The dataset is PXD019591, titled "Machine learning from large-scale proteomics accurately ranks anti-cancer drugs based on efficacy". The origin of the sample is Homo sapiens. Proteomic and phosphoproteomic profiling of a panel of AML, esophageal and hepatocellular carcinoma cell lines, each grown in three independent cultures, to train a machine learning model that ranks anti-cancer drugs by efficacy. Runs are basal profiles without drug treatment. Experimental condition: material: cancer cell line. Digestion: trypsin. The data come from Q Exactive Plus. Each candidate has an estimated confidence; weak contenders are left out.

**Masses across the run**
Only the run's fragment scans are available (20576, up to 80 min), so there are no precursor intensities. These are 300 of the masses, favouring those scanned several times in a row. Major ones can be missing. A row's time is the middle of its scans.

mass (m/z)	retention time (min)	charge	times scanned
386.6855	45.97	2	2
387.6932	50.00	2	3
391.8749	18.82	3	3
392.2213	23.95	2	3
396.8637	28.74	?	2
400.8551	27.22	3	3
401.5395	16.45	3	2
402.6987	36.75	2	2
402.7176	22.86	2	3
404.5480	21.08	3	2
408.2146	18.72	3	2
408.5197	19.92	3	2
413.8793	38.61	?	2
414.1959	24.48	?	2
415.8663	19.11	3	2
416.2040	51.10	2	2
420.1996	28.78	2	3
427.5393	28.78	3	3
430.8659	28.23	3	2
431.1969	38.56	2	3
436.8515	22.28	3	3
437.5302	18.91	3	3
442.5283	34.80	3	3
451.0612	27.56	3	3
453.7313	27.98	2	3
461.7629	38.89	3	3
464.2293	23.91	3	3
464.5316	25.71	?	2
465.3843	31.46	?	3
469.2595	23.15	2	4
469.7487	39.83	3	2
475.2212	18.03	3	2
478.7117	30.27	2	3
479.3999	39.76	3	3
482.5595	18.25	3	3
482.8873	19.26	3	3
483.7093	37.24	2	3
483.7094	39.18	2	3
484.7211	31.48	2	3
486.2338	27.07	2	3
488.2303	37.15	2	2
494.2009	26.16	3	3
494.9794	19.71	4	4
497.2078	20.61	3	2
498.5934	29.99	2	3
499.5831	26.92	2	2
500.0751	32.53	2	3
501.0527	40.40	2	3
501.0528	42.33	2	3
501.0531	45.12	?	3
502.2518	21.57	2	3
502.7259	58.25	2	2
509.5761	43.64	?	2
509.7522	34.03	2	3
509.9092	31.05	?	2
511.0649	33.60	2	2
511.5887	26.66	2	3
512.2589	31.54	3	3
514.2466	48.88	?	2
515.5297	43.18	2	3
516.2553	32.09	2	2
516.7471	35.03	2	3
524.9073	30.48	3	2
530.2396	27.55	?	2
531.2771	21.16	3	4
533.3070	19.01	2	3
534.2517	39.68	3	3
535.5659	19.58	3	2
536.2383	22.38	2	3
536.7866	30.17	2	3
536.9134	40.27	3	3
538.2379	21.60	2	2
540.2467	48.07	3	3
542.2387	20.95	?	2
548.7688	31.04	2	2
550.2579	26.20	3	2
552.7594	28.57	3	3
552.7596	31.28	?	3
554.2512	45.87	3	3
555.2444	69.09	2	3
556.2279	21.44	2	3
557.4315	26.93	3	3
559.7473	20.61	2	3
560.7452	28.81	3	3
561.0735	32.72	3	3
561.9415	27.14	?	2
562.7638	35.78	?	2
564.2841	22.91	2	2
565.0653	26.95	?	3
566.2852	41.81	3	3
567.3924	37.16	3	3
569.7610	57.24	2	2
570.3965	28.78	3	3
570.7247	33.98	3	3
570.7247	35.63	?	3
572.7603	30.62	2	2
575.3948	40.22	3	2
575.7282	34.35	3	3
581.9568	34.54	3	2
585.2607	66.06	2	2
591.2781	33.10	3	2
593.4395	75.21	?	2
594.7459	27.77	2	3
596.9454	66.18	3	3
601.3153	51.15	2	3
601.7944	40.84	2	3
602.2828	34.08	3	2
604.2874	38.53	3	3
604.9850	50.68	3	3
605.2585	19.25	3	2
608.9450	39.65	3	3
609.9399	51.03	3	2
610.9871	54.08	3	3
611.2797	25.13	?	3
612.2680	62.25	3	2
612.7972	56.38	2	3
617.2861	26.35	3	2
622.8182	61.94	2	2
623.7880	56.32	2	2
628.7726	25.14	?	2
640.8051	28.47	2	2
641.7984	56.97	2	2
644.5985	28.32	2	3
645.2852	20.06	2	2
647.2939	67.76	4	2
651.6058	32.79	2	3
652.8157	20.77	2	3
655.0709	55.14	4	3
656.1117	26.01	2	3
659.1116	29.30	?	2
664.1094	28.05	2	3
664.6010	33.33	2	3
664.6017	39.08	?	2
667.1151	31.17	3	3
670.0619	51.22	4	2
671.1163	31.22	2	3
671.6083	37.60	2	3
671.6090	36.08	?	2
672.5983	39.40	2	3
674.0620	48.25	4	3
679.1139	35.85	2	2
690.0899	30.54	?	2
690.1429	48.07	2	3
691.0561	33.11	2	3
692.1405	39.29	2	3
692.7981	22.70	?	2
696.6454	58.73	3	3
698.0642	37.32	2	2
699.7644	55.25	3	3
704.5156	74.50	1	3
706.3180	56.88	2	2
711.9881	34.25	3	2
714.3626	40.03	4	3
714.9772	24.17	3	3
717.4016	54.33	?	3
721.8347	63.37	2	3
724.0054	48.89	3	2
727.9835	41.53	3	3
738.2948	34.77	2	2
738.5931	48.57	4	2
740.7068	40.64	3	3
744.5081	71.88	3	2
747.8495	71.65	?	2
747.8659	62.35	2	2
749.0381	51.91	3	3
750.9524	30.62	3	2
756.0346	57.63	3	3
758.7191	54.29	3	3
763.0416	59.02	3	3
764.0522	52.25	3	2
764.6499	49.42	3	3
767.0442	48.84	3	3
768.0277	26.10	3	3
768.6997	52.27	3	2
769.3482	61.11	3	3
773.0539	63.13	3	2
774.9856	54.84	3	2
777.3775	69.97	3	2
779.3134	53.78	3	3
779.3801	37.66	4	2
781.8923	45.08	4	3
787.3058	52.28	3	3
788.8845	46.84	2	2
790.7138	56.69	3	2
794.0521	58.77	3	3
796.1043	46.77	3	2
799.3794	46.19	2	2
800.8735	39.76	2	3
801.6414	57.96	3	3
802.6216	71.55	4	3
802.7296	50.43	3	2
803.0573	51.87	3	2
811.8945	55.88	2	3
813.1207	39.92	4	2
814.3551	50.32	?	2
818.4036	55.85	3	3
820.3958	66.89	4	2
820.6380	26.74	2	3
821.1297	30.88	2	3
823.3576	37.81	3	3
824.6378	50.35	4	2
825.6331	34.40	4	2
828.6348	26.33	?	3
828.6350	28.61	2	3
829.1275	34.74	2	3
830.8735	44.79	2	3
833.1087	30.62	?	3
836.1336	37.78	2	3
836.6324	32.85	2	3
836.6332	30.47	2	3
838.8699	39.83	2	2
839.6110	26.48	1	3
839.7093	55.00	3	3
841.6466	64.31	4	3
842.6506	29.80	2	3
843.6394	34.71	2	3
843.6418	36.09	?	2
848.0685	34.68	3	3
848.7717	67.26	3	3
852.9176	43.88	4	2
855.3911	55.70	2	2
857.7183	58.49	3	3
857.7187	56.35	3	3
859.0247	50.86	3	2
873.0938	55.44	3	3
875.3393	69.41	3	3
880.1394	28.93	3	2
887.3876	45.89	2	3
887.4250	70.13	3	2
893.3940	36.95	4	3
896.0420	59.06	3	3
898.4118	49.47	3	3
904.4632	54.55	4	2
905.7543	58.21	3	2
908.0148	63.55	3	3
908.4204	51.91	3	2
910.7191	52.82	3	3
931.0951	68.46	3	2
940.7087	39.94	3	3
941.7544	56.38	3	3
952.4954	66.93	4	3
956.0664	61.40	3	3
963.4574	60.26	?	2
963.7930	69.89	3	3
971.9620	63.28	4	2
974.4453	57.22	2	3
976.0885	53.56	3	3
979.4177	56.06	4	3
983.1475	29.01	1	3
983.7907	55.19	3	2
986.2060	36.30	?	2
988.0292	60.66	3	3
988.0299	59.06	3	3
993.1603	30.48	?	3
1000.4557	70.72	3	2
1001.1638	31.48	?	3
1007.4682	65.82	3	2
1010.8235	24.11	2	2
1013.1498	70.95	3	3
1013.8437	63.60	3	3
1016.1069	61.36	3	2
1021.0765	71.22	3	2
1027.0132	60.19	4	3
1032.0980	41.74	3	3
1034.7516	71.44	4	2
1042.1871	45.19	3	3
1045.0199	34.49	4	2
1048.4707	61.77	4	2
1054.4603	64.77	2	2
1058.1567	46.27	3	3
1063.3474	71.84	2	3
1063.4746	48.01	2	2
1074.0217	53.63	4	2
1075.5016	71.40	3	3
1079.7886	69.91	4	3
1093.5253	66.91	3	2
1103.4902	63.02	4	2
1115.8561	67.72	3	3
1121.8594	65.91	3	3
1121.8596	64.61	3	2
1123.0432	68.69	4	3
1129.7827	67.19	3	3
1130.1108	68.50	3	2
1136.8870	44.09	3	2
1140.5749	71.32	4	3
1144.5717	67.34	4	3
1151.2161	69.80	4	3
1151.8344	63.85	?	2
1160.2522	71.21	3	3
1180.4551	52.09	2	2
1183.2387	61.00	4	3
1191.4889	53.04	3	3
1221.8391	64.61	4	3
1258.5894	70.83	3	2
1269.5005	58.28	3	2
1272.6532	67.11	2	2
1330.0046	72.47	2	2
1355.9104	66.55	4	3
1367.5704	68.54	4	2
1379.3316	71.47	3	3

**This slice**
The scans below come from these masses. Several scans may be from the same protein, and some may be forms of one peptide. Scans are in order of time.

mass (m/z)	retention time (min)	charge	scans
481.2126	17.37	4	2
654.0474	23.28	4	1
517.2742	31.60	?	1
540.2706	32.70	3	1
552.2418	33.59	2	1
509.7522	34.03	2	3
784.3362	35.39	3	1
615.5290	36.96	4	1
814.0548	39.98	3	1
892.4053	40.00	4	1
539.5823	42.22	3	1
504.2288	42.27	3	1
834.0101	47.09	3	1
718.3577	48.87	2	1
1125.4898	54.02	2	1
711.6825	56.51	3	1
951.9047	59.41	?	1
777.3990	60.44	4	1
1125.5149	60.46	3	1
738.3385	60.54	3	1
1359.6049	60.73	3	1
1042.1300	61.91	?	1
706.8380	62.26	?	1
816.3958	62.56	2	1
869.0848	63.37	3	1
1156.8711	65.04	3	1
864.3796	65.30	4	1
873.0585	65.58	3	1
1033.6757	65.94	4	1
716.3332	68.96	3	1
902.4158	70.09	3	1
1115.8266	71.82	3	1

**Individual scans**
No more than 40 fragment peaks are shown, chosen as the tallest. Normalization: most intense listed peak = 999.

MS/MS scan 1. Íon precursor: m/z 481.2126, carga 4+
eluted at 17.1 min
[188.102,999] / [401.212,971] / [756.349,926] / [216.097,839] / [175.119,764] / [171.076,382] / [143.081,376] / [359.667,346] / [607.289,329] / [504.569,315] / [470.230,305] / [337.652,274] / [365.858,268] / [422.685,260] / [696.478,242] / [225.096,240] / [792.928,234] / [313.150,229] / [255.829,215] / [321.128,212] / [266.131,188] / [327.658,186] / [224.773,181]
Hits:
  NTPSQHSHSIQHS[+79.9663]PER [probable]
From: Bcl-2-associated transcription factor 1 (BCLAF1, Q9NYF8)
Marked peaks:
175.119	y(1)
188.102	a(2)
216.097	b(2)
225.096	HS internal
313.150	b(3)
401.212	y(3)
470.230	y(4)-H3PO4
607.289	y(5)-H3PO4
756.349	y(13)-H3PO4²⁺

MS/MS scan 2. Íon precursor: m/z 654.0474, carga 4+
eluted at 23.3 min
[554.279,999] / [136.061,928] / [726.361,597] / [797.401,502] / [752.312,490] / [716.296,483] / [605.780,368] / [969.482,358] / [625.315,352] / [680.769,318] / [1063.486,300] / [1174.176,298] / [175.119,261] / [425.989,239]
Hits:
  NT[+79.9663]PHRGSSAGGGGSGAAAATAATAGGQHR [possible]
  NTPHRGSS[+79.9663]AGGGGSGAAAATAATAGGQHR [unlikely]
  NTPHRGS[+79.9663]SAGGGGSGAAAATAATAGGQHR [unlikely]
  NTPHRGSSAGGGGS[+79.9663]GAAAATAATAGGQHR [unlikely]
From: Interferon-related developmental regulator 1 (IFRD1, O00458)
Marked peaks under the best match:
175.119	y(1)
554.279	y(5)
625.315	y(6)
680.769	b(15)²⁺
716.296	b(16)²⁺
726.361	y(7)
797.401	y(8)
969.482	y(10)

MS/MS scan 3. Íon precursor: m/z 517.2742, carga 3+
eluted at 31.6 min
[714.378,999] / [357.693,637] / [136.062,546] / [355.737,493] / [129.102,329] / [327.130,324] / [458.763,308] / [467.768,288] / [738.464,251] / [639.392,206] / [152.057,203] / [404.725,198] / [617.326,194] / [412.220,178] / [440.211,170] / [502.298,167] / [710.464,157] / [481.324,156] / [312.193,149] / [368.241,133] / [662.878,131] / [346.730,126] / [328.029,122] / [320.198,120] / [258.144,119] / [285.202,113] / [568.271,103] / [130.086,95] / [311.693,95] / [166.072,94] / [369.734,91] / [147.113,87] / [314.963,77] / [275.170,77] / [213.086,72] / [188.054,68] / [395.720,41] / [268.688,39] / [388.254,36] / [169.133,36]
Hits:
  RKT[+79.9663]ITGVPDNIQK [likely]
  RKTIT[+79.9663]GVPDNIQK [unlikely]
From: Isoform 2 of NHS-like protein 1 (NHSL1, Q5SYE7-2)
Marked peaks under the best match:
129.102	y(1)-H2O
130.086	y(1)-NH3
147.113	y(1)
213.086	PD internal
258.144	y(2)-NH3
275.170	y(2)
285.202	b(2)
320.198	b(6)-H3PO4²⁺
327.130	PDN internal
357.693	y(6)²⁺
368.241	b(3)-H3PO4
369.734	b(7)-H3PO4²⁺
388.254	y(3)
440.211	PDNI internal
481.324	b(4)-H3PO4
502.298	y(4)
568.271	PDNIQ internal
617.326	y(5)
639.392	b(6)-H3PO4
714.378	y(6)
738.464	b(7)-H3PO4

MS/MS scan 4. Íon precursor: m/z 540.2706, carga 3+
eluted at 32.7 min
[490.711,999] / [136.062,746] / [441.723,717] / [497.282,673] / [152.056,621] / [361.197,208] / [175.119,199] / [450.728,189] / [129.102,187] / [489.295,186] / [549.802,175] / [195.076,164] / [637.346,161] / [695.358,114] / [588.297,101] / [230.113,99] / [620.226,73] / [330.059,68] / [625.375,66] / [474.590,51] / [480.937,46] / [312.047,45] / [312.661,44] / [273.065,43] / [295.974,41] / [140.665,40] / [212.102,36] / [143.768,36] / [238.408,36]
Hits:
  TQASSS[+79.9663]PAALKPPAGR [unlikely]
  TQAS[+79.9663]SSPAALKPPAGR [unlikely]
  TQASS[+79.9663]SPAALKPPAGR [unlikely]
From: Bridge-like lipid transfer protein family member 3A (BLTP3A, Q6BDS2), if the peptide is right
Marked peaks under the best match:
175.119	y(1)
212.102	b(2)-H2O
230.113	b(2)
489.295	y(10)²⁺
497.282	y(5)
625.375	y(6)

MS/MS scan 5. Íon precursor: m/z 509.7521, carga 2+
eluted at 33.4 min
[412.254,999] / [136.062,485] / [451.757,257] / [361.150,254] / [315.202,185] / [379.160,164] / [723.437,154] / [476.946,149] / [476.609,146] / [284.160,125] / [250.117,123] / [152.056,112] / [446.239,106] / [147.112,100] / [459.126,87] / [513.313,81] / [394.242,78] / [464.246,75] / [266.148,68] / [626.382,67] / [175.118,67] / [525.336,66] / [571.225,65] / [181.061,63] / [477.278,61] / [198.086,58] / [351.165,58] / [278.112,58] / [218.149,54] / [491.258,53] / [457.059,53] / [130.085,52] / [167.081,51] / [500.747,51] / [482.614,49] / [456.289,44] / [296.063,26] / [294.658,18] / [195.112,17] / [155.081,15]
Hits:
  QS[+79.9663]PTLPPAK [confident]
From: Coxsackievirus and adenovirus receptor (CXADR, P78310)
Marked peaks:
130.085	y(1)-NH3
147.112	y(1)
198.086	b(2)-H3PO4
218.149	y(2)
266.148	PPA internal
296.063	b(2)
315.202	y(3)
394.242	y(4)-H2O
412.254	y(4)
500.747	parent-H2O²⁺
525.336	y(5)
626.382	y(6)
723.437	y(7)

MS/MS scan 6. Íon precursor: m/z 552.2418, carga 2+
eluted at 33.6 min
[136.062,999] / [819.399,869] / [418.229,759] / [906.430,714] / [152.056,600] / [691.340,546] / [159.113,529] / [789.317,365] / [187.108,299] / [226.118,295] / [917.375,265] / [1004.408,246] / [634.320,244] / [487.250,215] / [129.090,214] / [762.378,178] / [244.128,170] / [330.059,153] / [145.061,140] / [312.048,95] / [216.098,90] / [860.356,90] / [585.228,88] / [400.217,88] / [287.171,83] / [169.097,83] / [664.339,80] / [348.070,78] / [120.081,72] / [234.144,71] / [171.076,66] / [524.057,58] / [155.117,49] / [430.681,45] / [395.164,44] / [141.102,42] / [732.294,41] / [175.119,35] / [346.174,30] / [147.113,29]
Hits:
  VSGAGFS[+79.9663]PSSK [confident]
From: 182 kDa tankyrase-1-binding protein (TNKS1BP1, Q9C0C2)
Marked peaks:
120.081	imm(F)
145.061	SG internal
147.113	y(1)
159.113	a(2)
169.097	b(2)-H2O
187.108	b(2)
216.098	SGA internal
226.118	b(3)-H2O
234.144	y(2)
244.128	b(3)
346.174	y(7)-H3PO4²⁺
395.164	y(7)²⁺
400.217	y(4)-H2O
418.229	y(4)
430.681	y(8)²⁺
487.250	y(5)-H3PO4
585.228	y(5)
634.320	y(6)-H3PO4
691.340	y(7)-H3PO4
732.294	y(6)
762.378	y(8)-H3PO4
789.317	y(7)
819.399	y(9)-H3PO4
860.356	y(8)
906.430	y(10)-H3PO4
917.375	y(9)
1004.408	y(10)

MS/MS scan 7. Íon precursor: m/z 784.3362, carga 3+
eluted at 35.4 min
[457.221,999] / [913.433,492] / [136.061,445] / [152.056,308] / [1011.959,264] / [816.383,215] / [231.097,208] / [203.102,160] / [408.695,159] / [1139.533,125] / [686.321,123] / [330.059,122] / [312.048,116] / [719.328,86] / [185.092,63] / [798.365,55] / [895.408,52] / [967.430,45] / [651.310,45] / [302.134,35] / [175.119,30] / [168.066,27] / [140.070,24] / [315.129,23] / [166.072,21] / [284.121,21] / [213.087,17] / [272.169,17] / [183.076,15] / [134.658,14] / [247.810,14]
Hits:
  TEAQDLC[+57.0215]RAS[+79.9663]PEPPGPESSSR [probable]
From: 182 kDa tankyrase-1-binding protein (TNKS1BP1, Q9C0C2)
Marked peaks:
175.119	y(1)
203.102	a(2)
213.087	b(2)-H2O
231.097	b(2)
284.121	b(3)-H2O
302.134	b(3)
315.129	AQD internal
408.695	y(8)²⁺
457.221	y(9)²⁺
719.328	y(7)
798.365	y(8)-H2O
816.383	y(8)
913.433	y(9)
1011.959	y(19)-H3PO4²⁺
1139.533	y(11)

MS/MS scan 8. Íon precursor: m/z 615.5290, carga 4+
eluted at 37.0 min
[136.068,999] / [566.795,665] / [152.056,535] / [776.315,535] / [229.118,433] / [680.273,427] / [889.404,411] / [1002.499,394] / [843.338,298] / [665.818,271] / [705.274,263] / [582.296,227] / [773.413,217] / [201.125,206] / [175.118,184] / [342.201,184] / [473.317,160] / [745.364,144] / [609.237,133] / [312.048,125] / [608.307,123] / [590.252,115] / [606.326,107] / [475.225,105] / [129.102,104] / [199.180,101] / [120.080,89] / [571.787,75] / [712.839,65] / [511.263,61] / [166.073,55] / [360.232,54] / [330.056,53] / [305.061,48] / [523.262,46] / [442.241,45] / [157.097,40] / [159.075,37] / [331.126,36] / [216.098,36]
Hits:
  RDS[+79.9663]LGAYASQDANEQGQDLGKR [probable]
From: 182 kDa tankyrase-1-binding protein (TNKS1BP1, Q9C0C2)
Marked peaks:
175.118	y(1)
331.126	SQD internal
360.232	y(3)
442.241	y(8)-H2O²⁺
473.317	y(4)
511.263	b(5)-H3PO4
582.296	b(6)-H3PO4
608.307	y(11)²⁺
609.237	b(5)
665.818	y(12)²⁺
680.273	b(6)
745.364	b(7)-H3PO4
843.338	b(7)

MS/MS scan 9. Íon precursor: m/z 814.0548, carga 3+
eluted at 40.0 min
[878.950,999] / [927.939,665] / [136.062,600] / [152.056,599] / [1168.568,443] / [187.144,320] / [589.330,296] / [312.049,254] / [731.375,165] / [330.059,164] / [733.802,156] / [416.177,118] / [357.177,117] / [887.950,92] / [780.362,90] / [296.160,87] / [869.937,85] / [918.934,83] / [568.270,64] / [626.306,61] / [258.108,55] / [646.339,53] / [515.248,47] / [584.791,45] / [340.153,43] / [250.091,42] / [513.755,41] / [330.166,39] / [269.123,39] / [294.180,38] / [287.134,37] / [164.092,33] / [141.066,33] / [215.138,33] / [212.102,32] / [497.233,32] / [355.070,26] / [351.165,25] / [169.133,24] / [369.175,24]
Hits:
  GTQEVAPPTPLT[+79.9663]PTSHTANTSPR [probable]
From: Casein kinase I isoform delta (CSNK1D, P48730)
Marked peaks:
141.066	b(2)-H2O
258.108	QE internal
269.123	b(3)-H2O
287.134	b(3)
296.160	PPT internal
357.177	QEV internal
416.177	b(4)
497.233	b(5)-H2O
515.248	b(5)
568.270	b(6)-H2O
584.791	y(11)²⁺
626.306	y(12)-H3PO4²⁺
731.375	y(14)-H3PO4²⁺
780.362	y(14)²⁺
878.950	y(17)-H3PO4²⁺
918.934	y(17)-H2O²⁺
927.939	y(17)²⁺
1168.568	y(11)

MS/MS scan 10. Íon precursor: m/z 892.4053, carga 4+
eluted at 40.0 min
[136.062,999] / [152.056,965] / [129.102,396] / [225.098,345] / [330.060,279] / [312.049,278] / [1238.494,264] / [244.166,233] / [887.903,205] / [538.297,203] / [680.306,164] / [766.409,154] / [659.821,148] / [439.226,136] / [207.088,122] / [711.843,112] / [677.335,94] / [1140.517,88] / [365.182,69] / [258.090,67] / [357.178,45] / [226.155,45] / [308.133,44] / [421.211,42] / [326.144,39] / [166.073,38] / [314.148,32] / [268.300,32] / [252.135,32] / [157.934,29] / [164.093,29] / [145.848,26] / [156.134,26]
Hits:
  HSTIVLDTNDKESPTASKPC[+57.0215]FPENESSPSS[+79.9663]PK [possible]
  HSTIVLDTNDKESPTASKPC[+57.0215]FPENESS[+79.9663]PSSPK [unlikely]
  HSTIVLDTNDKESPTASKPC[+57.0215]FPENESSPS[+79.9663]SPK [unlikely]
  HSTIVLDTNDKESPTASKPC[+57.0215]FPENES[+79.9663]SPSSPK [unlikely]
From: Rho GTPase-activating protein 12 (ARHGAP12, Q8IWW6)
Marked peaks under the best match:
129.102	y(1)-H2O
207.088	b(2)-H2O
225.098	b(2)
226.155	y(2)-H2O
244.166	y(2)
308.133	b(3)-H2O
326.144	b(3)
357.178	SPTA internal
439.226	b(4)
538.297	b(5)
677.335	b(12)²⁺
711.843	b(13)-H2O²⁺
766.409	b(7)
887.903	parent-H2O⁴⁺
1140.517	y(11)-H3PO4
1238.494	y(11)

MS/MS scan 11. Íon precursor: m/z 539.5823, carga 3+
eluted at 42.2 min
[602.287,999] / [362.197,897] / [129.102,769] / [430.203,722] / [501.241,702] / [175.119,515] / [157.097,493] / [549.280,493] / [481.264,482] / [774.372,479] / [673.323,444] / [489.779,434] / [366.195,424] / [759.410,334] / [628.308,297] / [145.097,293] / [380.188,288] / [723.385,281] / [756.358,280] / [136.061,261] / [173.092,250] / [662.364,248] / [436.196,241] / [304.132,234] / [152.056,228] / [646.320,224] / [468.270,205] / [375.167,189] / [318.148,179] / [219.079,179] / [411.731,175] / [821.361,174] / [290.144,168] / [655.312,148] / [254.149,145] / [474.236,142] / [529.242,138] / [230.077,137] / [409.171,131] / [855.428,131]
Hits:
  GVM[+15.9949]AVTAVTATAAS[+79.9663]DR [confident]
From: Hepatoma-derived growth factor-related protein 2 (HDGFL2, Q7Z4V5)
Marked peaks:
129.102	a(2)
145.097	TA-CO internal
157.097	b(2)
173.092	TA internal
175.119	y(1)
219.079	M[+15.9949]A internal
290.144	y(2)
304.132	b(3)
318.148	VM[+15.9949]A internal
375.167	b(4)
430.203	y(4)-H3PO4
474.236	b(5)
501.241	y(5)-H3PO4
602.287	y(6)-H3PO4
628.308	b(7)-H2O
646.320	b(7)
673.323	y(7)-H3PO4
774.372	y(8)-H3PO4

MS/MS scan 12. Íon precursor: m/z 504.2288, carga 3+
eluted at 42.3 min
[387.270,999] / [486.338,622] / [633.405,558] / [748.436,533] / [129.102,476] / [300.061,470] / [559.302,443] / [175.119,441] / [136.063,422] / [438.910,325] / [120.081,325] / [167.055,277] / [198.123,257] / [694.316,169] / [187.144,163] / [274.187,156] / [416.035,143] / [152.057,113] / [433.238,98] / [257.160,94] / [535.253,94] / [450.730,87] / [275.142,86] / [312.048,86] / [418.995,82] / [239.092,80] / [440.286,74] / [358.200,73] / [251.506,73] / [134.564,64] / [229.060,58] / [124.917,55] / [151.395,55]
Hits:
  S[+79.9663]KGS[+79.9663]DKDFVIVR [confident]
From: S-phase kinase-associated protein 2 (SKP2, Q13309)
Marked peaks:
120.081	imm(F)
175.119	y(1)
198.123	b(2)-H3PO4
257.160	y(2)-NH3
274.187	y(2)
387.270	y(3)
486.338	y(4)
559.302	y(10)-H3PO4²⁺
633.405	y(5)
748.436	y(6)

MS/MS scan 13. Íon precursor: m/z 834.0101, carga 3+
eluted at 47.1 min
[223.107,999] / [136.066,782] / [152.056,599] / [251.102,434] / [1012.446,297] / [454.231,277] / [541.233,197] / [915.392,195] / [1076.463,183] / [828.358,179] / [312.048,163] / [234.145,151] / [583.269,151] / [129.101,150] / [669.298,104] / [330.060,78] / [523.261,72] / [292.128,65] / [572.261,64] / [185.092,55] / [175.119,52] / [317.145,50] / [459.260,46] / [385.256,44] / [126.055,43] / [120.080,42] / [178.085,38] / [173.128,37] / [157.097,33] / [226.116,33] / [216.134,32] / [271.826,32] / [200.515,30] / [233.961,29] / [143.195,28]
Hits:
  SYIGSNHSSLGSMS[+79.9663]PSNMEGYSK [likely]
  SYIGSNHSSLGS[+79.9663]MSPSNMEGYSK [unlikely]
From: Coxsackievirus and adenovirus receptor (CXADR, P78310), if the peptide is right
Marked peaks under the best match:
157.097	PS-CO internal
185.092	PS internal
216.134	y(2)-H2O
223.107	a(2)
234.145	y(2)
251.102	b(2)
454.231	y(4)
541.233	y(10)-H3PO4²⁺
583.269	y(5)
828.358	y(7)
915.392	y(8)
1012.446	y(9)
1076.463	y(21)-H3PO4²⁺

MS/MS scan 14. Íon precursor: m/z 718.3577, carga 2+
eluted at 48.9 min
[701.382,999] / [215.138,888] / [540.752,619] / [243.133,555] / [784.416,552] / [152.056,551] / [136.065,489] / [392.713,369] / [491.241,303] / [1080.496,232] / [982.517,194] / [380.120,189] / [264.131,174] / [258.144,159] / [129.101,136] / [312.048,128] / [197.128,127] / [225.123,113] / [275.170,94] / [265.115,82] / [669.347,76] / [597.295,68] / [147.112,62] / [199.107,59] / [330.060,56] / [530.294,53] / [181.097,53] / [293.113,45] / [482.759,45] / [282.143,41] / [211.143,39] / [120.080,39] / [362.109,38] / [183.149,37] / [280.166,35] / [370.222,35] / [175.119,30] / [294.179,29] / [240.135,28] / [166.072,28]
Hits:
  EILPTT[+79.9663]PISEQK [confident]
From: Small ribosomal subunit protein uS3 (RPS3, P23396)
Marked peaks:
129.101	y(1)-H2O
147.112	y(1)
181.097	PT-H2O internal
183.149	LP-CO internal
199.107	PT internal
211.143	LP internal
215.138	a(2)
225.123	b(2)-H2O
243.133	b(2)
258.144	y(2)-NH3
275.170	y(2)
362.109	PTT[+79.9663]-H2O internal
380.120	PTT[+79.9663] internal
392.713	y(7)-H3PO4²⁺
491.241	y(4)
540.752	y(9)²⁺
597.295	y(10)²⁺
701.382	y(6)
784.416	y(7)-H3PO4
982.517	y(9)-H3PO4
1080.496	y(9)

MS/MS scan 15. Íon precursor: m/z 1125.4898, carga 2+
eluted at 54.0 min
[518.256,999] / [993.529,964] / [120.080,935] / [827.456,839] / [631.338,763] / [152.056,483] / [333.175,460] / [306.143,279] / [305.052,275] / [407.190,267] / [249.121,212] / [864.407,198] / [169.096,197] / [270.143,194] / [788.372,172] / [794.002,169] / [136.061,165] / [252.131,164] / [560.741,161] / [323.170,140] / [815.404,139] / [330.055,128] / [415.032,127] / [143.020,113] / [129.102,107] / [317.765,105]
Hits:
  SAFTPATATGSS[+79.9663]PS[+79.9663]PVLGQGEK [possible]
  SAFTPAT[+79.9663]ATGSSPS[+79.9663]PVLGQGEK [unlikely]
  SAFTPATAT[+79.9663]GSSPS[+79.9663]PVLGQGEK [unlikely]
  SAFTPATATGS[+79.9663]SPS[+79.9663]PVLGQGEK [unlikely]
From: Intersectin-1 (ITSN1, Q15811)
Marked peaks under the best match:
120.080	imm(F)
129.102	y(1)-H2O
169.096	PA internal
249.121	FT internal
252.131	TPA-H2O internal
270.143	TPA internal
306.143	b(3)
333.175	y(3)
407.190	b(4)
518.256	y(5)
631.338	y(6)
827.456	y(8)
993.529	y(10)-H3PO4

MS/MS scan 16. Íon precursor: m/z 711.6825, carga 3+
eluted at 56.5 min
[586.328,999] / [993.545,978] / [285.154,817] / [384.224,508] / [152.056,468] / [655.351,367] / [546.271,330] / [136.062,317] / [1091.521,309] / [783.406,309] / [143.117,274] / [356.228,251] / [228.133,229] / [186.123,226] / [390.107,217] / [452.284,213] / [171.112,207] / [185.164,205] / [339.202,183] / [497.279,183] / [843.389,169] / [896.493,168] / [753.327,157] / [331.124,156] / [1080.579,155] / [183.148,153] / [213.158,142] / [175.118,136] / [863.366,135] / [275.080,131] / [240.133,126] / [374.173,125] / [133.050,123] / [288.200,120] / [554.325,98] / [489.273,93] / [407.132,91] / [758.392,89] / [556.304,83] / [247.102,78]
Hits:
  GLNVIGASDQSPLQS[+79.9663]PSNLR [confident]
From: Pleckstrin homology domain-containing family A member 5 (PLEKHA5, Q9HAU0)
Marked peaks:
143.117	a(2)
171.112	b(2)
175.118	y(1)
185.164	VI-CO internal
213.158	VI internal
228.133	LN internal
285.154	b(3)
288.200	y(2)
331.124	SDQ internal
339.202	PLQ internal
356.228	a(4)
384.224	b(4)
489.273	y(4)
497.279	y(9)-H3PO4²⁺
546.271	y(9)²⁺
554.325	b(6)
586.328	y(5)
655.351	y(6)-H3PO4
753.327	y(6)
783.406	y(7)-H3PO4
863.366	y(7)-H2O
896.493	y(8)-H3PO4
993.545	y(9)-H3PO4
1080.579	y(10)-H3PO4
1091.521	y(9)

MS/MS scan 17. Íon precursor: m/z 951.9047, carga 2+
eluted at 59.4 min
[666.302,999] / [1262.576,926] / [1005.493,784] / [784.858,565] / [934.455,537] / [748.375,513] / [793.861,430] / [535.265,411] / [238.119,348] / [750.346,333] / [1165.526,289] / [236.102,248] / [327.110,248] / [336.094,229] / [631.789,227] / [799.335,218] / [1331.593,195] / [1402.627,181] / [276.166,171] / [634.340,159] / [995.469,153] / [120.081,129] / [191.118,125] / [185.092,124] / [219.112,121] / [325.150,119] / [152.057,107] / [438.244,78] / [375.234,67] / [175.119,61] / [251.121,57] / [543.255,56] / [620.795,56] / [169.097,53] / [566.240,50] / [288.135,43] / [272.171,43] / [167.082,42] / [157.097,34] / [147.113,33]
Hits:
  AFSPAS[+79.9663]PC[+57.0215]AWNVC[+57.0215]VTR [confident]
From: Isoform 2 of Serine/threonine-protein phosphatase 6 regulatory subunit 2 (PPP6R2, O75170-2) (or a close relative)
Marked peaks:
120.081	imm(F)
157.097	SP-CO internal
167.082	SP-H2O internal
169.097	PA internal
175.119	y(1)
185.092	SP internal
191.118	a(2)
219.112	b(2)
276.166	y(2)
288.135	b(3)-H2O
336.094	PAS[+79.9663] internal
375.234	y(3)
535.265	y(4)
543.255	b(6)-H3PO4
631.789	y(10)²⁺
666.302	y(11)-H3PO4²⁺
748.375	y(6)
750.346	y(13)-H3PO4²⁺
793.861	y(14)-H3PO4²⁺
799.335	y(13)²⁺
934.455	y(7)
1005.493	y(8)
1165.526	y(9)
1262.576	y(10)
1331.593	y(11)-H3PO4
1402.627	y(12)-H3PO4

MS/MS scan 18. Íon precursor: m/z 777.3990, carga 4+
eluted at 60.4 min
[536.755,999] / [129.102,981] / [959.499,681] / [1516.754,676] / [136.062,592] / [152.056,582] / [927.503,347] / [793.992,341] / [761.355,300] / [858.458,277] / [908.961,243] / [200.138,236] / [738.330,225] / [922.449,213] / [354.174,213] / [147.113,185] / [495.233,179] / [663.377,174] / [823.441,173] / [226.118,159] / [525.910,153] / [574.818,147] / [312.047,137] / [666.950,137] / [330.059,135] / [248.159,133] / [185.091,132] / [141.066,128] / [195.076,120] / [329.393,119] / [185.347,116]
Hits:
  TS[+79.9663]PKPAVVETVTTAKPQQIQALM[+15.9949]DEVTK [likely]
  T[+79.9663]SPKPAVVETVTTAKPQQIQALM[+15.9949]DEVTK [unlikely]
From: Methionine--tRNA ligase, cytoplasmic (MARS1, P56192)
Marked peaks under the best match:
129.102	y(1)-H2O
147.113	y(1)
200.138	AK internal
226.118	PQ internal
248.159	y(2)
354.174	PQQ internal
495.233	b(9)²⁺
536.755	b(10)-H2O²⁺
663.377	b(7)-H3PO4
738.330	y(6)
761.355	b(7)
858.458	y(15)²⁺
908.961	y(16)²⁺
922.449	y(8)
959.499	y(17)²⁺
1516.754	y(13)

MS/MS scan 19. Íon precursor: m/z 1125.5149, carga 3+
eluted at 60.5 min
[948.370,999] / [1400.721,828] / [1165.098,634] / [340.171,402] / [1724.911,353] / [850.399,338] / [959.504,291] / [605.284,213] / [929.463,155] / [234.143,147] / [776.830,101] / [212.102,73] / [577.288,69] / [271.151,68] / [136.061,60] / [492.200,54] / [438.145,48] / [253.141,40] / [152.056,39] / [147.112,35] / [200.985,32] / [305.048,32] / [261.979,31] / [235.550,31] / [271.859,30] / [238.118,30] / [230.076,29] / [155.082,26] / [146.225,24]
Hits:
  RNS[+79.9663]PMAQT[+79.9663]PPC[+57.0215]HLPNIPGVTSPGTLIEDSK [probable]
From: Eukaryotic translation initiation factor 4E-binding protein 2 (EIF4EBP2, Q13542)
Marked peaks:
147.112	y(1)
155.082	PG internal
212.102	PN internal
234.143	y(2)
253.141	b(2)-H2O
271.151	b(2)
340.171	b(3)-H3PO4
438.145	b(3)
492.200	PPC[+57.0215]H internal
605.284	PPC[+57.0215]HL internal
776.830	b(13)-H3PO4²⁺
948.370	b(8)-H3PO4
959.504	y(9)
1165.098	y(22)²⁺
1400.721	y(14)
1724.911	y(17)

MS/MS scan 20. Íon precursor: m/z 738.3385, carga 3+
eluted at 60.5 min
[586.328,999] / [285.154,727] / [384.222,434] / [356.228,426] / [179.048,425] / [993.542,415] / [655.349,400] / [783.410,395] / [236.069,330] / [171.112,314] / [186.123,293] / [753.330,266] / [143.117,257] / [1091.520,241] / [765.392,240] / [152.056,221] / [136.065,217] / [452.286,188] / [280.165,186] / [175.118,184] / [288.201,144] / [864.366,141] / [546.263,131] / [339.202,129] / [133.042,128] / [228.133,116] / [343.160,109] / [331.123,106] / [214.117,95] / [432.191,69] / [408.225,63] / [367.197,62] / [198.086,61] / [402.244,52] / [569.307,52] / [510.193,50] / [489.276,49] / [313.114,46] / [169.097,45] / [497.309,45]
Compared with scan 16, this peptide measures about 79.97 Da heavier. Recurring here: scan 16's b(4), y(1), y(2), y(4), y(5), y(6), y(9) and y(9)²⁺.
Hits:
  GLNVIGASDQS[+79.9663]PLQS[+79.9663]PSNLR [likely]
  GLNVIGAS[+79.9663]DQSPLQS[+79.9663]PSNLR [unlikely]
From: Pleckstrin homology domain-containing family A member 5 (PLEKHA5, Q9HAU0)
Marked peaks under the best match:
143.117	a(2)
171.112	b(2)
175.118	y(1)
186.123	NV-CO internal
214.117	NV internal
228.133	LN internal
285.154	b(3)
288.201	y(2)
313.114	SDQ-H2O internal
331.123	SDQ internal
339.202	PLQ internal
356.228	a(4)
367.197	b(4)-NH3
384.222	b(4)
402.244	y(3)
432.191	y(7)-H2O²⁺
489.276	y(4)
497.309	b(5)
546.263	y(9)²⁺
569.307	y(5)-NH3
586.328	y(5)
655.349	y(6)-H3PO4
753.330	y(6)
783.410	y(7)-H3PO4
993.542	y(9)-H3PO4
1091.520	y(9)

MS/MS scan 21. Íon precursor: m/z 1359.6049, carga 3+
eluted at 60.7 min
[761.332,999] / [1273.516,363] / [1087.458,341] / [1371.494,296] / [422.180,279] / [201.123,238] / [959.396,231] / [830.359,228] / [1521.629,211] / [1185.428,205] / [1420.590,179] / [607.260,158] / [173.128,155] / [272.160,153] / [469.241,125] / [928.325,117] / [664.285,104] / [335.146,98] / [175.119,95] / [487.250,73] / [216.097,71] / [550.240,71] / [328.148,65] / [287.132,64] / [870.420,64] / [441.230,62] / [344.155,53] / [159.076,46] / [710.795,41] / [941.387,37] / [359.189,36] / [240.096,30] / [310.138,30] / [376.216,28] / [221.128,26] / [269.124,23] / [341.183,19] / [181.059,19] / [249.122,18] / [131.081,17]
Hits:
  SLASQPTELNSEVLEQSQQSTSLTFGEGAES[+79.9663]PGGQSC[+57.0215]R [probable]
From: FERM, ARHGEF and pleckstrin domain-containing protein 1 (FARP1, Q9Y4F1)
Marked peaks:
131.081	AS-CO internal
159.076	AS internal
173.128	a(2)
175.119	y(1)
201.123	b(2)
216.097	SQ internal
221.128	TF-CO internal
249.122	TF internal
269.124	ASQ-H2O internal
272.160	b(3)
287.132	ASQ internal
310.138	PTE-H2O internal
328.148	PTE internal
335.146	y(2)
341.183	b(4)-H2O
344.155	QSQ internal
359.189	b(4)
422.180	y(3)
441.230	PTEL internal
469.241	b(5)-H2O
487.250	b(5)
550.240	y(4)
607.260	y(5)
664.285	y(6)
710.795	y(14)-H3PO4²⁺
761.332	y(7)
830.359	y(8)-H3PO4
928.325	y(8)
959.396	y(9)-H3PO4
1087.458	y(11)-H3PO4
1185.428	y(11)
1273.516	y(13)-H3PO4
1371.494	y(13)
1420.590	y(14)-H3PO4
1521.629	y(15)-H3PO4

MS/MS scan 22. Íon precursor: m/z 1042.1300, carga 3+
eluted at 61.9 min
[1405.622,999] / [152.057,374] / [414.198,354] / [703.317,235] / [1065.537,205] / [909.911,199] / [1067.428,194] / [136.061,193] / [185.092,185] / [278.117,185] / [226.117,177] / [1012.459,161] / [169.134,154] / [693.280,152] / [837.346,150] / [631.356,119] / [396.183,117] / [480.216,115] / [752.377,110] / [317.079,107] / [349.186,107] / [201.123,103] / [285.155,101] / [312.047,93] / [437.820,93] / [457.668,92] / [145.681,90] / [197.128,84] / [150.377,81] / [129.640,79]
Hits:
  SLSPS[+79.9663]PESSASPVPSTQPQLTEGSHFMC[+57.0215]V [unlikely]
  SLS[+79.9663]PSPESSASPVPSTQPQLTEGSHFMC[+57.0215]V [unlikely]
  SLSPSPESSAS[+79.9663]PVPSTQPQLTEGSHFMC[+57.0215]V [unlikely]
  SLSPSPESS[+79.9663]ASPVPSTQPQLTEGSHFMC[+57.0215]V [unlikely]
From: Pleckstrin homology domain-containing family A member 5 (PLEKHA5, Q9HAU0), if the peptide is right
Marked peaks under the best match:
169.134	PV-CO internal
185.092	SP internal
197.128	PV internal
201.123	b(2)
226.117	QP internal
278.117	y(2)
414.198	PSTQ internal
693.280	y(5)
703.317	y(12)²⁺
837.346	y(7)
909.911	y(16)²⁺
1012.459	b(11)-H3PO4
1067.428	y(9)
1405.622	y(12)

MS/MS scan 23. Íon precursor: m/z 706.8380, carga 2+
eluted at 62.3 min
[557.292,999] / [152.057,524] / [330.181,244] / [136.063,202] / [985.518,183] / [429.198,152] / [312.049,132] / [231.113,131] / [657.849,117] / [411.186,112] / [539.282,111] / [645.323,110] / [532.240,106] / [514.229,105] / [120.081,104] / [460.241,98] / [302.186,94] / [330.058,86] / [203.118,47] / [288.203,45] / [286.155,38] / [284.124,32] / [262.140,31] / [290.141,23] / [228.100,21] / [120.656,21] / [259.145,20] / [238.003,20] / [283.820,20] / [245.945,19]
Hits:
  T[+79.9663]FVSDLLPPTDK [confident]
From: HEAT repeat-containing protein 3 (HEATR3, Q7Z4Q2)
Marked peaks:
120.081	imm(F)
231.113	b(2)-H3PO4
262.140	y(2)
330.181	b(3)-H3PO4
411.186	PPTD internal
460.241	y(4)
532.240	b(5)-H3PO4
539.282	y(5)-H2O
557.292	y(5)
645.323	b(6)-H3PO4
657.849	parent-H3PO4²⁺
985.518	y(9)

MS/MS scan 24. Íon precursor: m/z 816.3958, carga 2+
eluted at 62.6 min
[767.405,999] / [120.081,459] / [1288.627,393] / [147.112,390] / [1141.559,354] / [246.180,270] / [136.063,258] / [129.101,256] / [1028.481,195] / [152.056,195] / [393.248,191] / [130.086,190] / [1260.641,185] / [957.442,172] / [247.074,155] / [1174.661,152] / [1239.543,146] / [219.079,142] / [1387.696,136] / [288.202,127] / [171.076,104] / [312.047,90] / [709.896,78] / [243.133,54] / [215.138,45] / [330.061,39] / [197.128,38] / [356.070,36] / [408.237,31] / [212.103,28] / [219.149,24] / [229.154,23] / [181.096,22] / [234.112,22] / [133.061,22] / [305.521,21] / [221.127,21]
Hits:
  DMLGSLRDS[+79.9663]ALFVK [likely]
  DMLGS[+79.9663]LRDSALFVK [unlikely]
From: Cdc42 effector protein 4 (CDC42EP4, Q9H3Q1)
Marked peaks under the best match:
120.081	imm(F)
129.101	y(1)-H2O
130.086	y(1)-NH3
147.112	y(1)
219.079	a(2)
229.154	y(2)-NH3
246.180	y(2)
247.074	b(2)
393.248	y(3)
709.896	y(13)-H3PO4²⁺
767.405	parent-H3PO4²⁺
957.442	b(9)-H3PO4
1028.481	b(10)-H3PO4
1141.559	b(11)-H3PO4
1174.661	y(11)-H3PO4
1239.543	b(11)
1288.627	b(12)-H3PO4
1387.696	b(13)-H3PO4

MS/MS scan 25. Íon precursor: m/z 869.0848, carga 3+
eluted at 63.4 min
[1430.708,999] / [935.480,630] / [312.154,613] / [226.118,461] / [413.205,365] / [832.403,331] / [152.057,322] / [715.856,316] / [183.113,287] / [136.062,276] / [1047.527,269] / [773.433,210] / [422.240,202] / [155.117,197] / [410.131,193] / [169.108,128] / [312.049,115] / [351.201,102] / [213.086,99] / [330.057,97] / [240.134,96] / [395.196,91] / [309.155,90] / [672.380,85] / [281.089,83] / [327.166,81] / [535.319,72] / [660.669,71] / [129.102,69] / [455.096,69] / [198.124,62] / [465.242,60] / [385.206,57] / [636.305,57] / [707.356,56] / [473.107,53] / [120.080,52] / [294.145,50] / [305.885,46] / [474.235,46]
Hits:
  S[+79.9663]LETPQPAASLPDNTMVTHLFQK [probable]
From: Isoform 2 of Serine/threonine-protein phosphatase 6 regulatory subunit 2 (PPP6R2, O75170-2) (or a close relative)
Marked peaks:
120.080	imm(F)
129.102	y(1)-H2O
183.113	b(2)-H3PO4
198.124	PQ-CO internal
213.086	PD internal
226.118	PQ internal
240.134	PAA internal
281.089	b(2)
309.155	TPQ-H2O internal
312.154	b(3)-H3PO4
327.166	TPQ internal
410.131	b(3)
413.205	b(4)-H3PO4
422.240	y(3)
465.242	PQPAA internal
535.319	y(4)
672.380	y(5)
715.856	y(12)²⁺
773.433	y(6)
935.480	y(17)²⁺
1430.708	y(12)

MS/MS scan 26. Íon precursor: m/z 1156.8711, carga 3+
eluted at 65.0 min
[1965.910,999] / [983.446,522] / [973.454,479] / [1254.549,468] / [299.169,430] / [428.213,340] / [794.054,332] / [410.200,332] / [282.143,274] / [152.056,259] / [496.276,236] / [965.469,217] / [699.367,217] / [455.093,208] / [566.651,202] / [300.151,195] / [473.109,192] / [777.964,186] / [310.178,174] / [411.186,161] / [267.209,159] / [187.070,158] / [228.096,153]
Hits:
  EGLQLPS[+79.9663]PTATSQLPLESDAVEC[+57.0215]LNYQHYK [possible]
  EGLQLPSPTATS[+79.9663]QLPLESDAVEC[+57.0215]LNYQHYK [unlikely]
From: Heterogeneous nuclear ribonucleoprotein K (HNRNPK, P61978), if the peptide is right
Marked peaks under the best match:
187.070	b(2)
282.143	b(3)-H2O
299.169	GLQ internal
300.151	b(3)
310.178	y(2)
410.200	b(4)-H2O
411.186	b(4)-NH3
428.213	b(4)
965.469	y(7)
983.446	y(16)²⁺
1254.549	y(9)
1965.910	y(16)

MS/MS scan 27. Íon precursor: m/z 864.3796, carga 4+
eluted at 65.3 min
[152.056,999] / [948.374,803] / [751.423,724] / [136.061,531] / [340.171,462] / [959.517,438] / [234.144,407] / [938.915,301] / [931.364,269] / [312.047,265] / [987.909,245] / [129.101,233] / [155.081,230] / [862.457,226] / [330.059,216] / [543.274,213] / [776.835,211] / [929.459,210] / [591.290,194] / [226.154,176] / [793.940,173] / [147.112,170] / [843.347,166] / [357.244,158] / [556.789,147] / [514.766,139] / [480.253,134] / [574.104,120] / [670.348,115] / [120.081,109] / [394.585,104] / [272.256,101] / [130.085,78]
Relative to scan 19, the neutral mass is about 79.97 Da heavier. Recurring here: that scan's y(1), y(2) and y(9).
Hits:
  RNS[+79.9663]PMAQT[+79.9663]PPC[+57.0215]HLPNIPGVTS[+79.9663]PGTLIEDSK [probable]
From: Eukaryotic translation initiation factor 4E-binding protein 2 (EIF4EBP2, Q13542)
Marked peaks:
129.101	y(1)-H2O
130.085	y(1)-NH3
147.112	y(1)
155.081	PG internal
234.144	y(2)
340.171	b(3)-H3PO4
480.253	y(9)²⁺
514.766	y(10)-H3PO4²⁺
591.290	y(5)
776.835	b(13)-H3PO4²⁺
862.457	y(8)
931.364	b(15)²⁺
938.915	b(16)-H3PO4²⁺
948.374	b(8)-H3PO4
959.517	y(9)
987.909	b(16)²⁺

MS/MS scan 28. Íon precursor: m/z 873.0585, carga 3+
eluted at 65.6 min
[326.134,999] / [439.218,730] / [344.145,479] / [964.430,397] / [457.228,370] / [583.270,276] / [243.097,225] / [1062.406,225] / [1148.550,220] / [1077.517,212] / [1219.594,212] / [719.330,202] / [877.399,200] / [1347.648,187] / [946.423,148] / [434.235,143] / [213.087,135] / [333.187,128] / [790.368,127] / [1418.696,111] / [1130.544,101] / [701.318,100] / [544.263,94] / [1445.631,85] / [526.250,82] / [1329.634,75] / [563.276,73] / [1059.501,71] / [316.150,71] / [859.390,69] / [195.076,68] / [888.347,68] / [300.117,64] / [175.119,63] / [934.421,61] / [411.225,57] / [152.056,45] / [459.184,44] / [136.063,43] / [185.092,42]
Hits:
  [+42.0106]-AETLSGLGDSGAAGAAALSSASS[+79.9663]ETGTR [possible]
  [+42.0106]-AETLSGLGDSGAAGAAALSSAS[+79.9663]SETGTR [unlikely]
From: Scaffold attachment factor B1 (SAFB, Q15424)
Marked peaks under the best match:
175.119	y(1)
243.097	b(2)
316.150	a(3)
326.134	b(3)-H2O
333.187	y(3)
344.145	b(3)
434.235	y(4)
439.218	b(4)-H2O
457.228	b(4)
526.250	b(5)-H2O
544.263	b(5)
563.276	y(5)
583.270	b(6)-H2O
719.330	y(7)-H3PO4
790.368	y(8)-H3PO4
877.399	y(9)-H3PO4
888.347	y(8)
964.430	y(10)-H3PO4
1062.406	y(10)
1077.517	y(11)-H3PO4
1148.550	y(12)-H3PO4
1219.594	y(13)-H3PO4
1347.648	y(15)-H3PO4
1418.696	y(16)-H3PO4
1445.631	y(15)

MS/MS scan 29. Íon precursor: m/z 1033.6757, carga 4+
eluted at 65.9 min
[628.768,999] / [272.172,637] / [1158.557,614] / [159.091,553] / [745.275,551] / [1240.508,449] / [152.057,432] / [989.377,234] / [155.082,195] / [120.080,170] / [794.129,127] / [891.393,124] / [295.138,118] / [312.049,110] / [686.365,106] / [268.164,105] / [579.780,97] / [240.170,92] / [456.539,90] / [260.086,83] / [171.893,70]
Hits:
  DTFEHDPSES[+79.9663]IDEFNKSSATSGDIWPGLSAYDNS[+79.9663]PR [unlikely]
  DTFEHDPS[+79.9663]ESIDEFNKSSATSGDIWPGLSAYDNS[+79.9663]PR [unlikely]
  DTFEHDPSESIDEFNKSS[+79.9663]ATSGDIWPGLSAYDNS[+79.9663]PR [unlikely]
  DTFEHDPSESIDEFNKSSATS[+79.9663]GDIWPGLSAYDNS[+79.9663]PR [unlikely]
From: Bcl-2-associated transcription factor 1 (BCLAF1, Q9NYF8), if the peptide is right
Marked peaks under the best match:
120.080	imm(F)
155.082	PG internal
159.091	imm(W)
260.086	SGD internal
268.164	PGL internal
272.172	y(2)
579.780	y(11)-H3PO4²⁺
628.768	y(11)²⁺
745.275	b(6)
891.393	y(8)-H3PO4
989.377	y(8)
1158.557	y(11)-H3PO4
1240.508	b(11)-H3PO4

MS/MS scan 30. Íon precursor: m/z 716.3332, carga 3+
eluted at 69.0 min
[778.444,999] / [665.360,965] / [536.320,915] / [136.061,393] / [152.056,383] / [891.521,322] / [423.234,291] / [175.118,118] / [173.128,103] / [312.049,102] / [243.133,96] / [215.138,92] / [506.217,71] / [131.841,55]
Hits:
  LSGQNAMGS[+79.9663]QDSLLEITFR [possible]
  LS[+79.9663]GQNAMGSQDSLLEITFR [unlikely]
  LSGQNAMGSQDS[+79.9663]LLEITFR [unlikely]
From: Carboxyl-terminal PDZ ligand of neuronal nitric oxide synthase protein (NOS1AP, O75052)
Marked peaks under the best match:
173.128	a(2)
175.118	y(1)
215.138	IT internal
243.133	LE internal
423.234	y(3)
536.320	y(4)
665.360	y(5)
778.444	y(6)
891.521	y(7)

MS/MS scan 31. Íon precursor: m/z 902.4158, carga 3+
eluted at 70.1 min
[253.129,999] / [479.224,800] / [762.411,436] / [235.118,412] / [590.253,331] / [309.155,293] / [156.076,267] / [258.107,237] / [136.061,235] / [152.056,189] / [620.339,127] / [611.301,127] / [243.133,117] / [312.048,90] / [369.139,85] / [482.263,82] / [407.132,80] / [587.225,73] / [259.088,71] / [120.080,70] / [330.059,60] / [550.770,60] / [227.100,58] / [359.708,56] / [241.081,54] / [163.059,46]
Hits: unassigned

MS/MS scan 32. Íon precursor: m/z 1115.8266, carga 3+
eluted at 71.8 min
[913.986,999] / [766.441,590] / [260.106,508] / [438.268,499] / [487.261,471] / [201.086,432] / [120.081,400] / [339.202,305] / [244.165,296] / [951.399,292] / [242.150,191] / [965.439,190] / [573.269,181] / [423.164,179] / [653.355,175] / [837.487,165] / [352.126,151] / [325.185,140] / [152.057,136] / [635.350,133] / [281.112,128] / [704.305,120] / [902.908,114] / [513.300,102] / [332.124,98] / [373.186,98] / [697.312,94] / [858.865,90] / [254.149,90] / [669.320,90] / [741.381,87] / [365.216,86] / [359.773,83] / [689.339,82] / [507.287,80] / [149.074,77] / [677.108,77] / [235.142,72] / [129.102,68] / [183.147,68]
Hits:
  AEMQLMSPLQISDPFGSFPHS[+79.9663]PTMDNYPK [possible]
  AEMQLMSPLQISDPFGS[+79.9663]FPHSPTMDNYPK [unlikely]
From: Early growth response protein 1 (EGR1, P18146)
Marked peaks under the best match:
120.081	imm(F)
129.102	y(1)-H2O
201.086	b(2)
244.165	y(2)
332.124	b(3)
339.202	PLQ internal
373.186	MQL internal
573.269	b(5)
704.305	b(6)
951.399	y(16)²⁺
965.439	y(8)

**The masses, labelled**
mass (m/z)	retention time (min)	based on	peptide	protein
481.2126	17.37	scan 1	NTPSQHSHSIQHS[+79.9663]PER	BCLAF1
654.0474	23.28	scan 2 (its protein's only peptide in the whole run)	NT[+79.9663]PHRGSSAGGGGSGAAAATAATAGGQHR (site uncertain)	IFRD1 (rests on one peptide)
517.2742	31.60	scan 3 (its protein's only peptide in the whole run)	RKT[+79.9663]ITGVPDNIQK (site uncertain)	NHSL1 (rests on one peptide)
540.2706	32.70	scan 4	TQASSS[+79.9663]PAALKPPAGR (only a guess)	BLTP3A, if the peptide is right
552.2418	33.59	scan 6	VSGAGFS[+79.9663]PSSK	TNKS1BP1
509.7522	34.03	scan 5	QS[+79.9663]PTLPPAK	CXADR
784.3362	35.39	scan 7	TEAQDLC[+57.0215]RAS[+79.9663]PEPPGPESSSR	TNKS1BP1
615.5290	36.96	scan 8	RDS[+79.9663]LGAYASQDANEQGQDLGKR	TNKS1BP1
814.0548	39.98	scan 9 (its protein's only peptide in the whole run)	GTQEVAPPTPLT[+79.9663]PTSHTANTSPR	CSNK1D (rests on one peptide)
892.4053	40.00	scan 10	HSTIVLDTNDKESPTASKPC[+57.0215]FPENESSPSS[+79.9663]PK (site uncertain)	ARHGAP12
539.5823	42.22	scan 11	GVM[+15.9949]AVTAVTATAAS[+79.9663]DR	HDGFL2
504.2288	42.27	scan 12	S[+79.9663]KGS[+79.9663]DKDFVIVR	SKP2
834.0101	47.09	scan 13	SYIGSNHSSLGSMS[+79.9663]PSNMEGYSK (uncertain)	CXADR, if the peptide is right
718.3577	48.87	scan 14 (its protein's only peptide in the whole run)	EILPTT[+79.9663]PISEQK	RPS3 (rests on one peptide)
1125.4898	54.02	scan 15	SAFTPATATGSS[+79.9663]PS[+79.9663]PVLGQGEK (site uncertain)	ITSN1
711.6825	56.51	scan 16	GLNVIGASDQSPLQS[+79.9663]PSNLR	PLEKHA5
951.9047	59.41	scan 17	AFSPAS[+79.9663]PC[+57.0215]AWNVC[+57.0215]VTR	PPP6R2 (or a close relative)
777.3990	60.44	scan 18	TS[+79.9663]PKPAVVETVTTAKPQQIQALM[+15.9949]DEVTK (site uncertain)	MARS1
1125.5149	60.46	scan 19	RNS[+79.9663]PMAQT[+79.9663]PPC[+57.0215]HLPNIPGVTSPGTLIEDSK	EIF4EBP2
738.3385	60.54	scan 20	GLNVIGASDQS[+79.9663]PLQS[+79.9663]PSNLR (site uncertain)	PLEKHA5
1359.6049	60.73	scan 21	SLASQPTELNSEVLEQSQQSTSLTFGEGAES[+79.9663]PGGQSC[+57.0215]R	FARP1
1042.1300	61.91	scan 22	SLSPS[+79.9663]PESSASPVPSTQPQLTEGSHFMC[+57.0215]V (only a guess)	PLEKHA5, if the peptide is right
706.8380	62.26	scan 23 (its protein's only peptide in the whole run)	T[+79.9663]FVSDLLPPTDK	HEATR3 (rests on one peptide)
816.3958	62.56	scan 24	DMLGSLRDS[+79.9663]ALFVK (site uncertain)	CDC42EP4
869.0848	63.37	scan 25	S[+79.9663]LETPQPAASLPDNTMVTHLFQK	PPP6R2 (or a close relative)
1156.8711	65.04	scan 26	EGLQLPS[+79.9663]PTATSQLPLESDAVEC[+57.0215]LNYQHYK (only a guess)	HNRNPK, if the peptide is right
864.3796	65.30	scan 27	RNS[+79.9663]PMAQT[+79.9663]PPC[+57.0215]HLPNIPGVTS[+79.9663]PGTLIEDSK	EIF4EBP2
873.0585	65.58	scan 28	[+42.0106]-AETLSGLGDSGAAGAAALSSASS[+79.9663]ETGTR (site uncertain)	SAFB
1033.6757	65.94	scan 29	DTFEHDPSES[+79.9663]IDEFNKSSATSGDIWPGLSAYDNS[+79.9663]PR (only a guess)	BCLAF1, if the peptide is right
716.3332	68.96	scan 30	LSGQNAMGS[+79.9663]QDSLLEITFR (site uncertain)	NOS1AP
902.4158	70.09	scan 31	unknown	-
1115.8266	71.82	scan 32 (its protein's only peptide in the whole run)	AEMQLMSPLQISDPFGSFPHS[+79.9663]PTMDNYPK (site uncertain)	EGR1 (rests on one peptide)

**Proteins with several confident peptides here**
- Scans 6, 7 and 8: 3 peptides of 182 kDa tankyrase-1-binding protein (TNKS1BP1, Q9C0C2). These scans cover residues 663-683, 891-912 and 1132-1142 of its 1729 residues.
- Scans 17 and 25: 2 peptides of Isoform 2 of Serine/threonine-protein phosphatase 6 regulatory subunit 2 (PPP6R2, O75170-2). These scans cover residues 427-449 and 765-780 of its 927 residues. Each could also come from a close relative.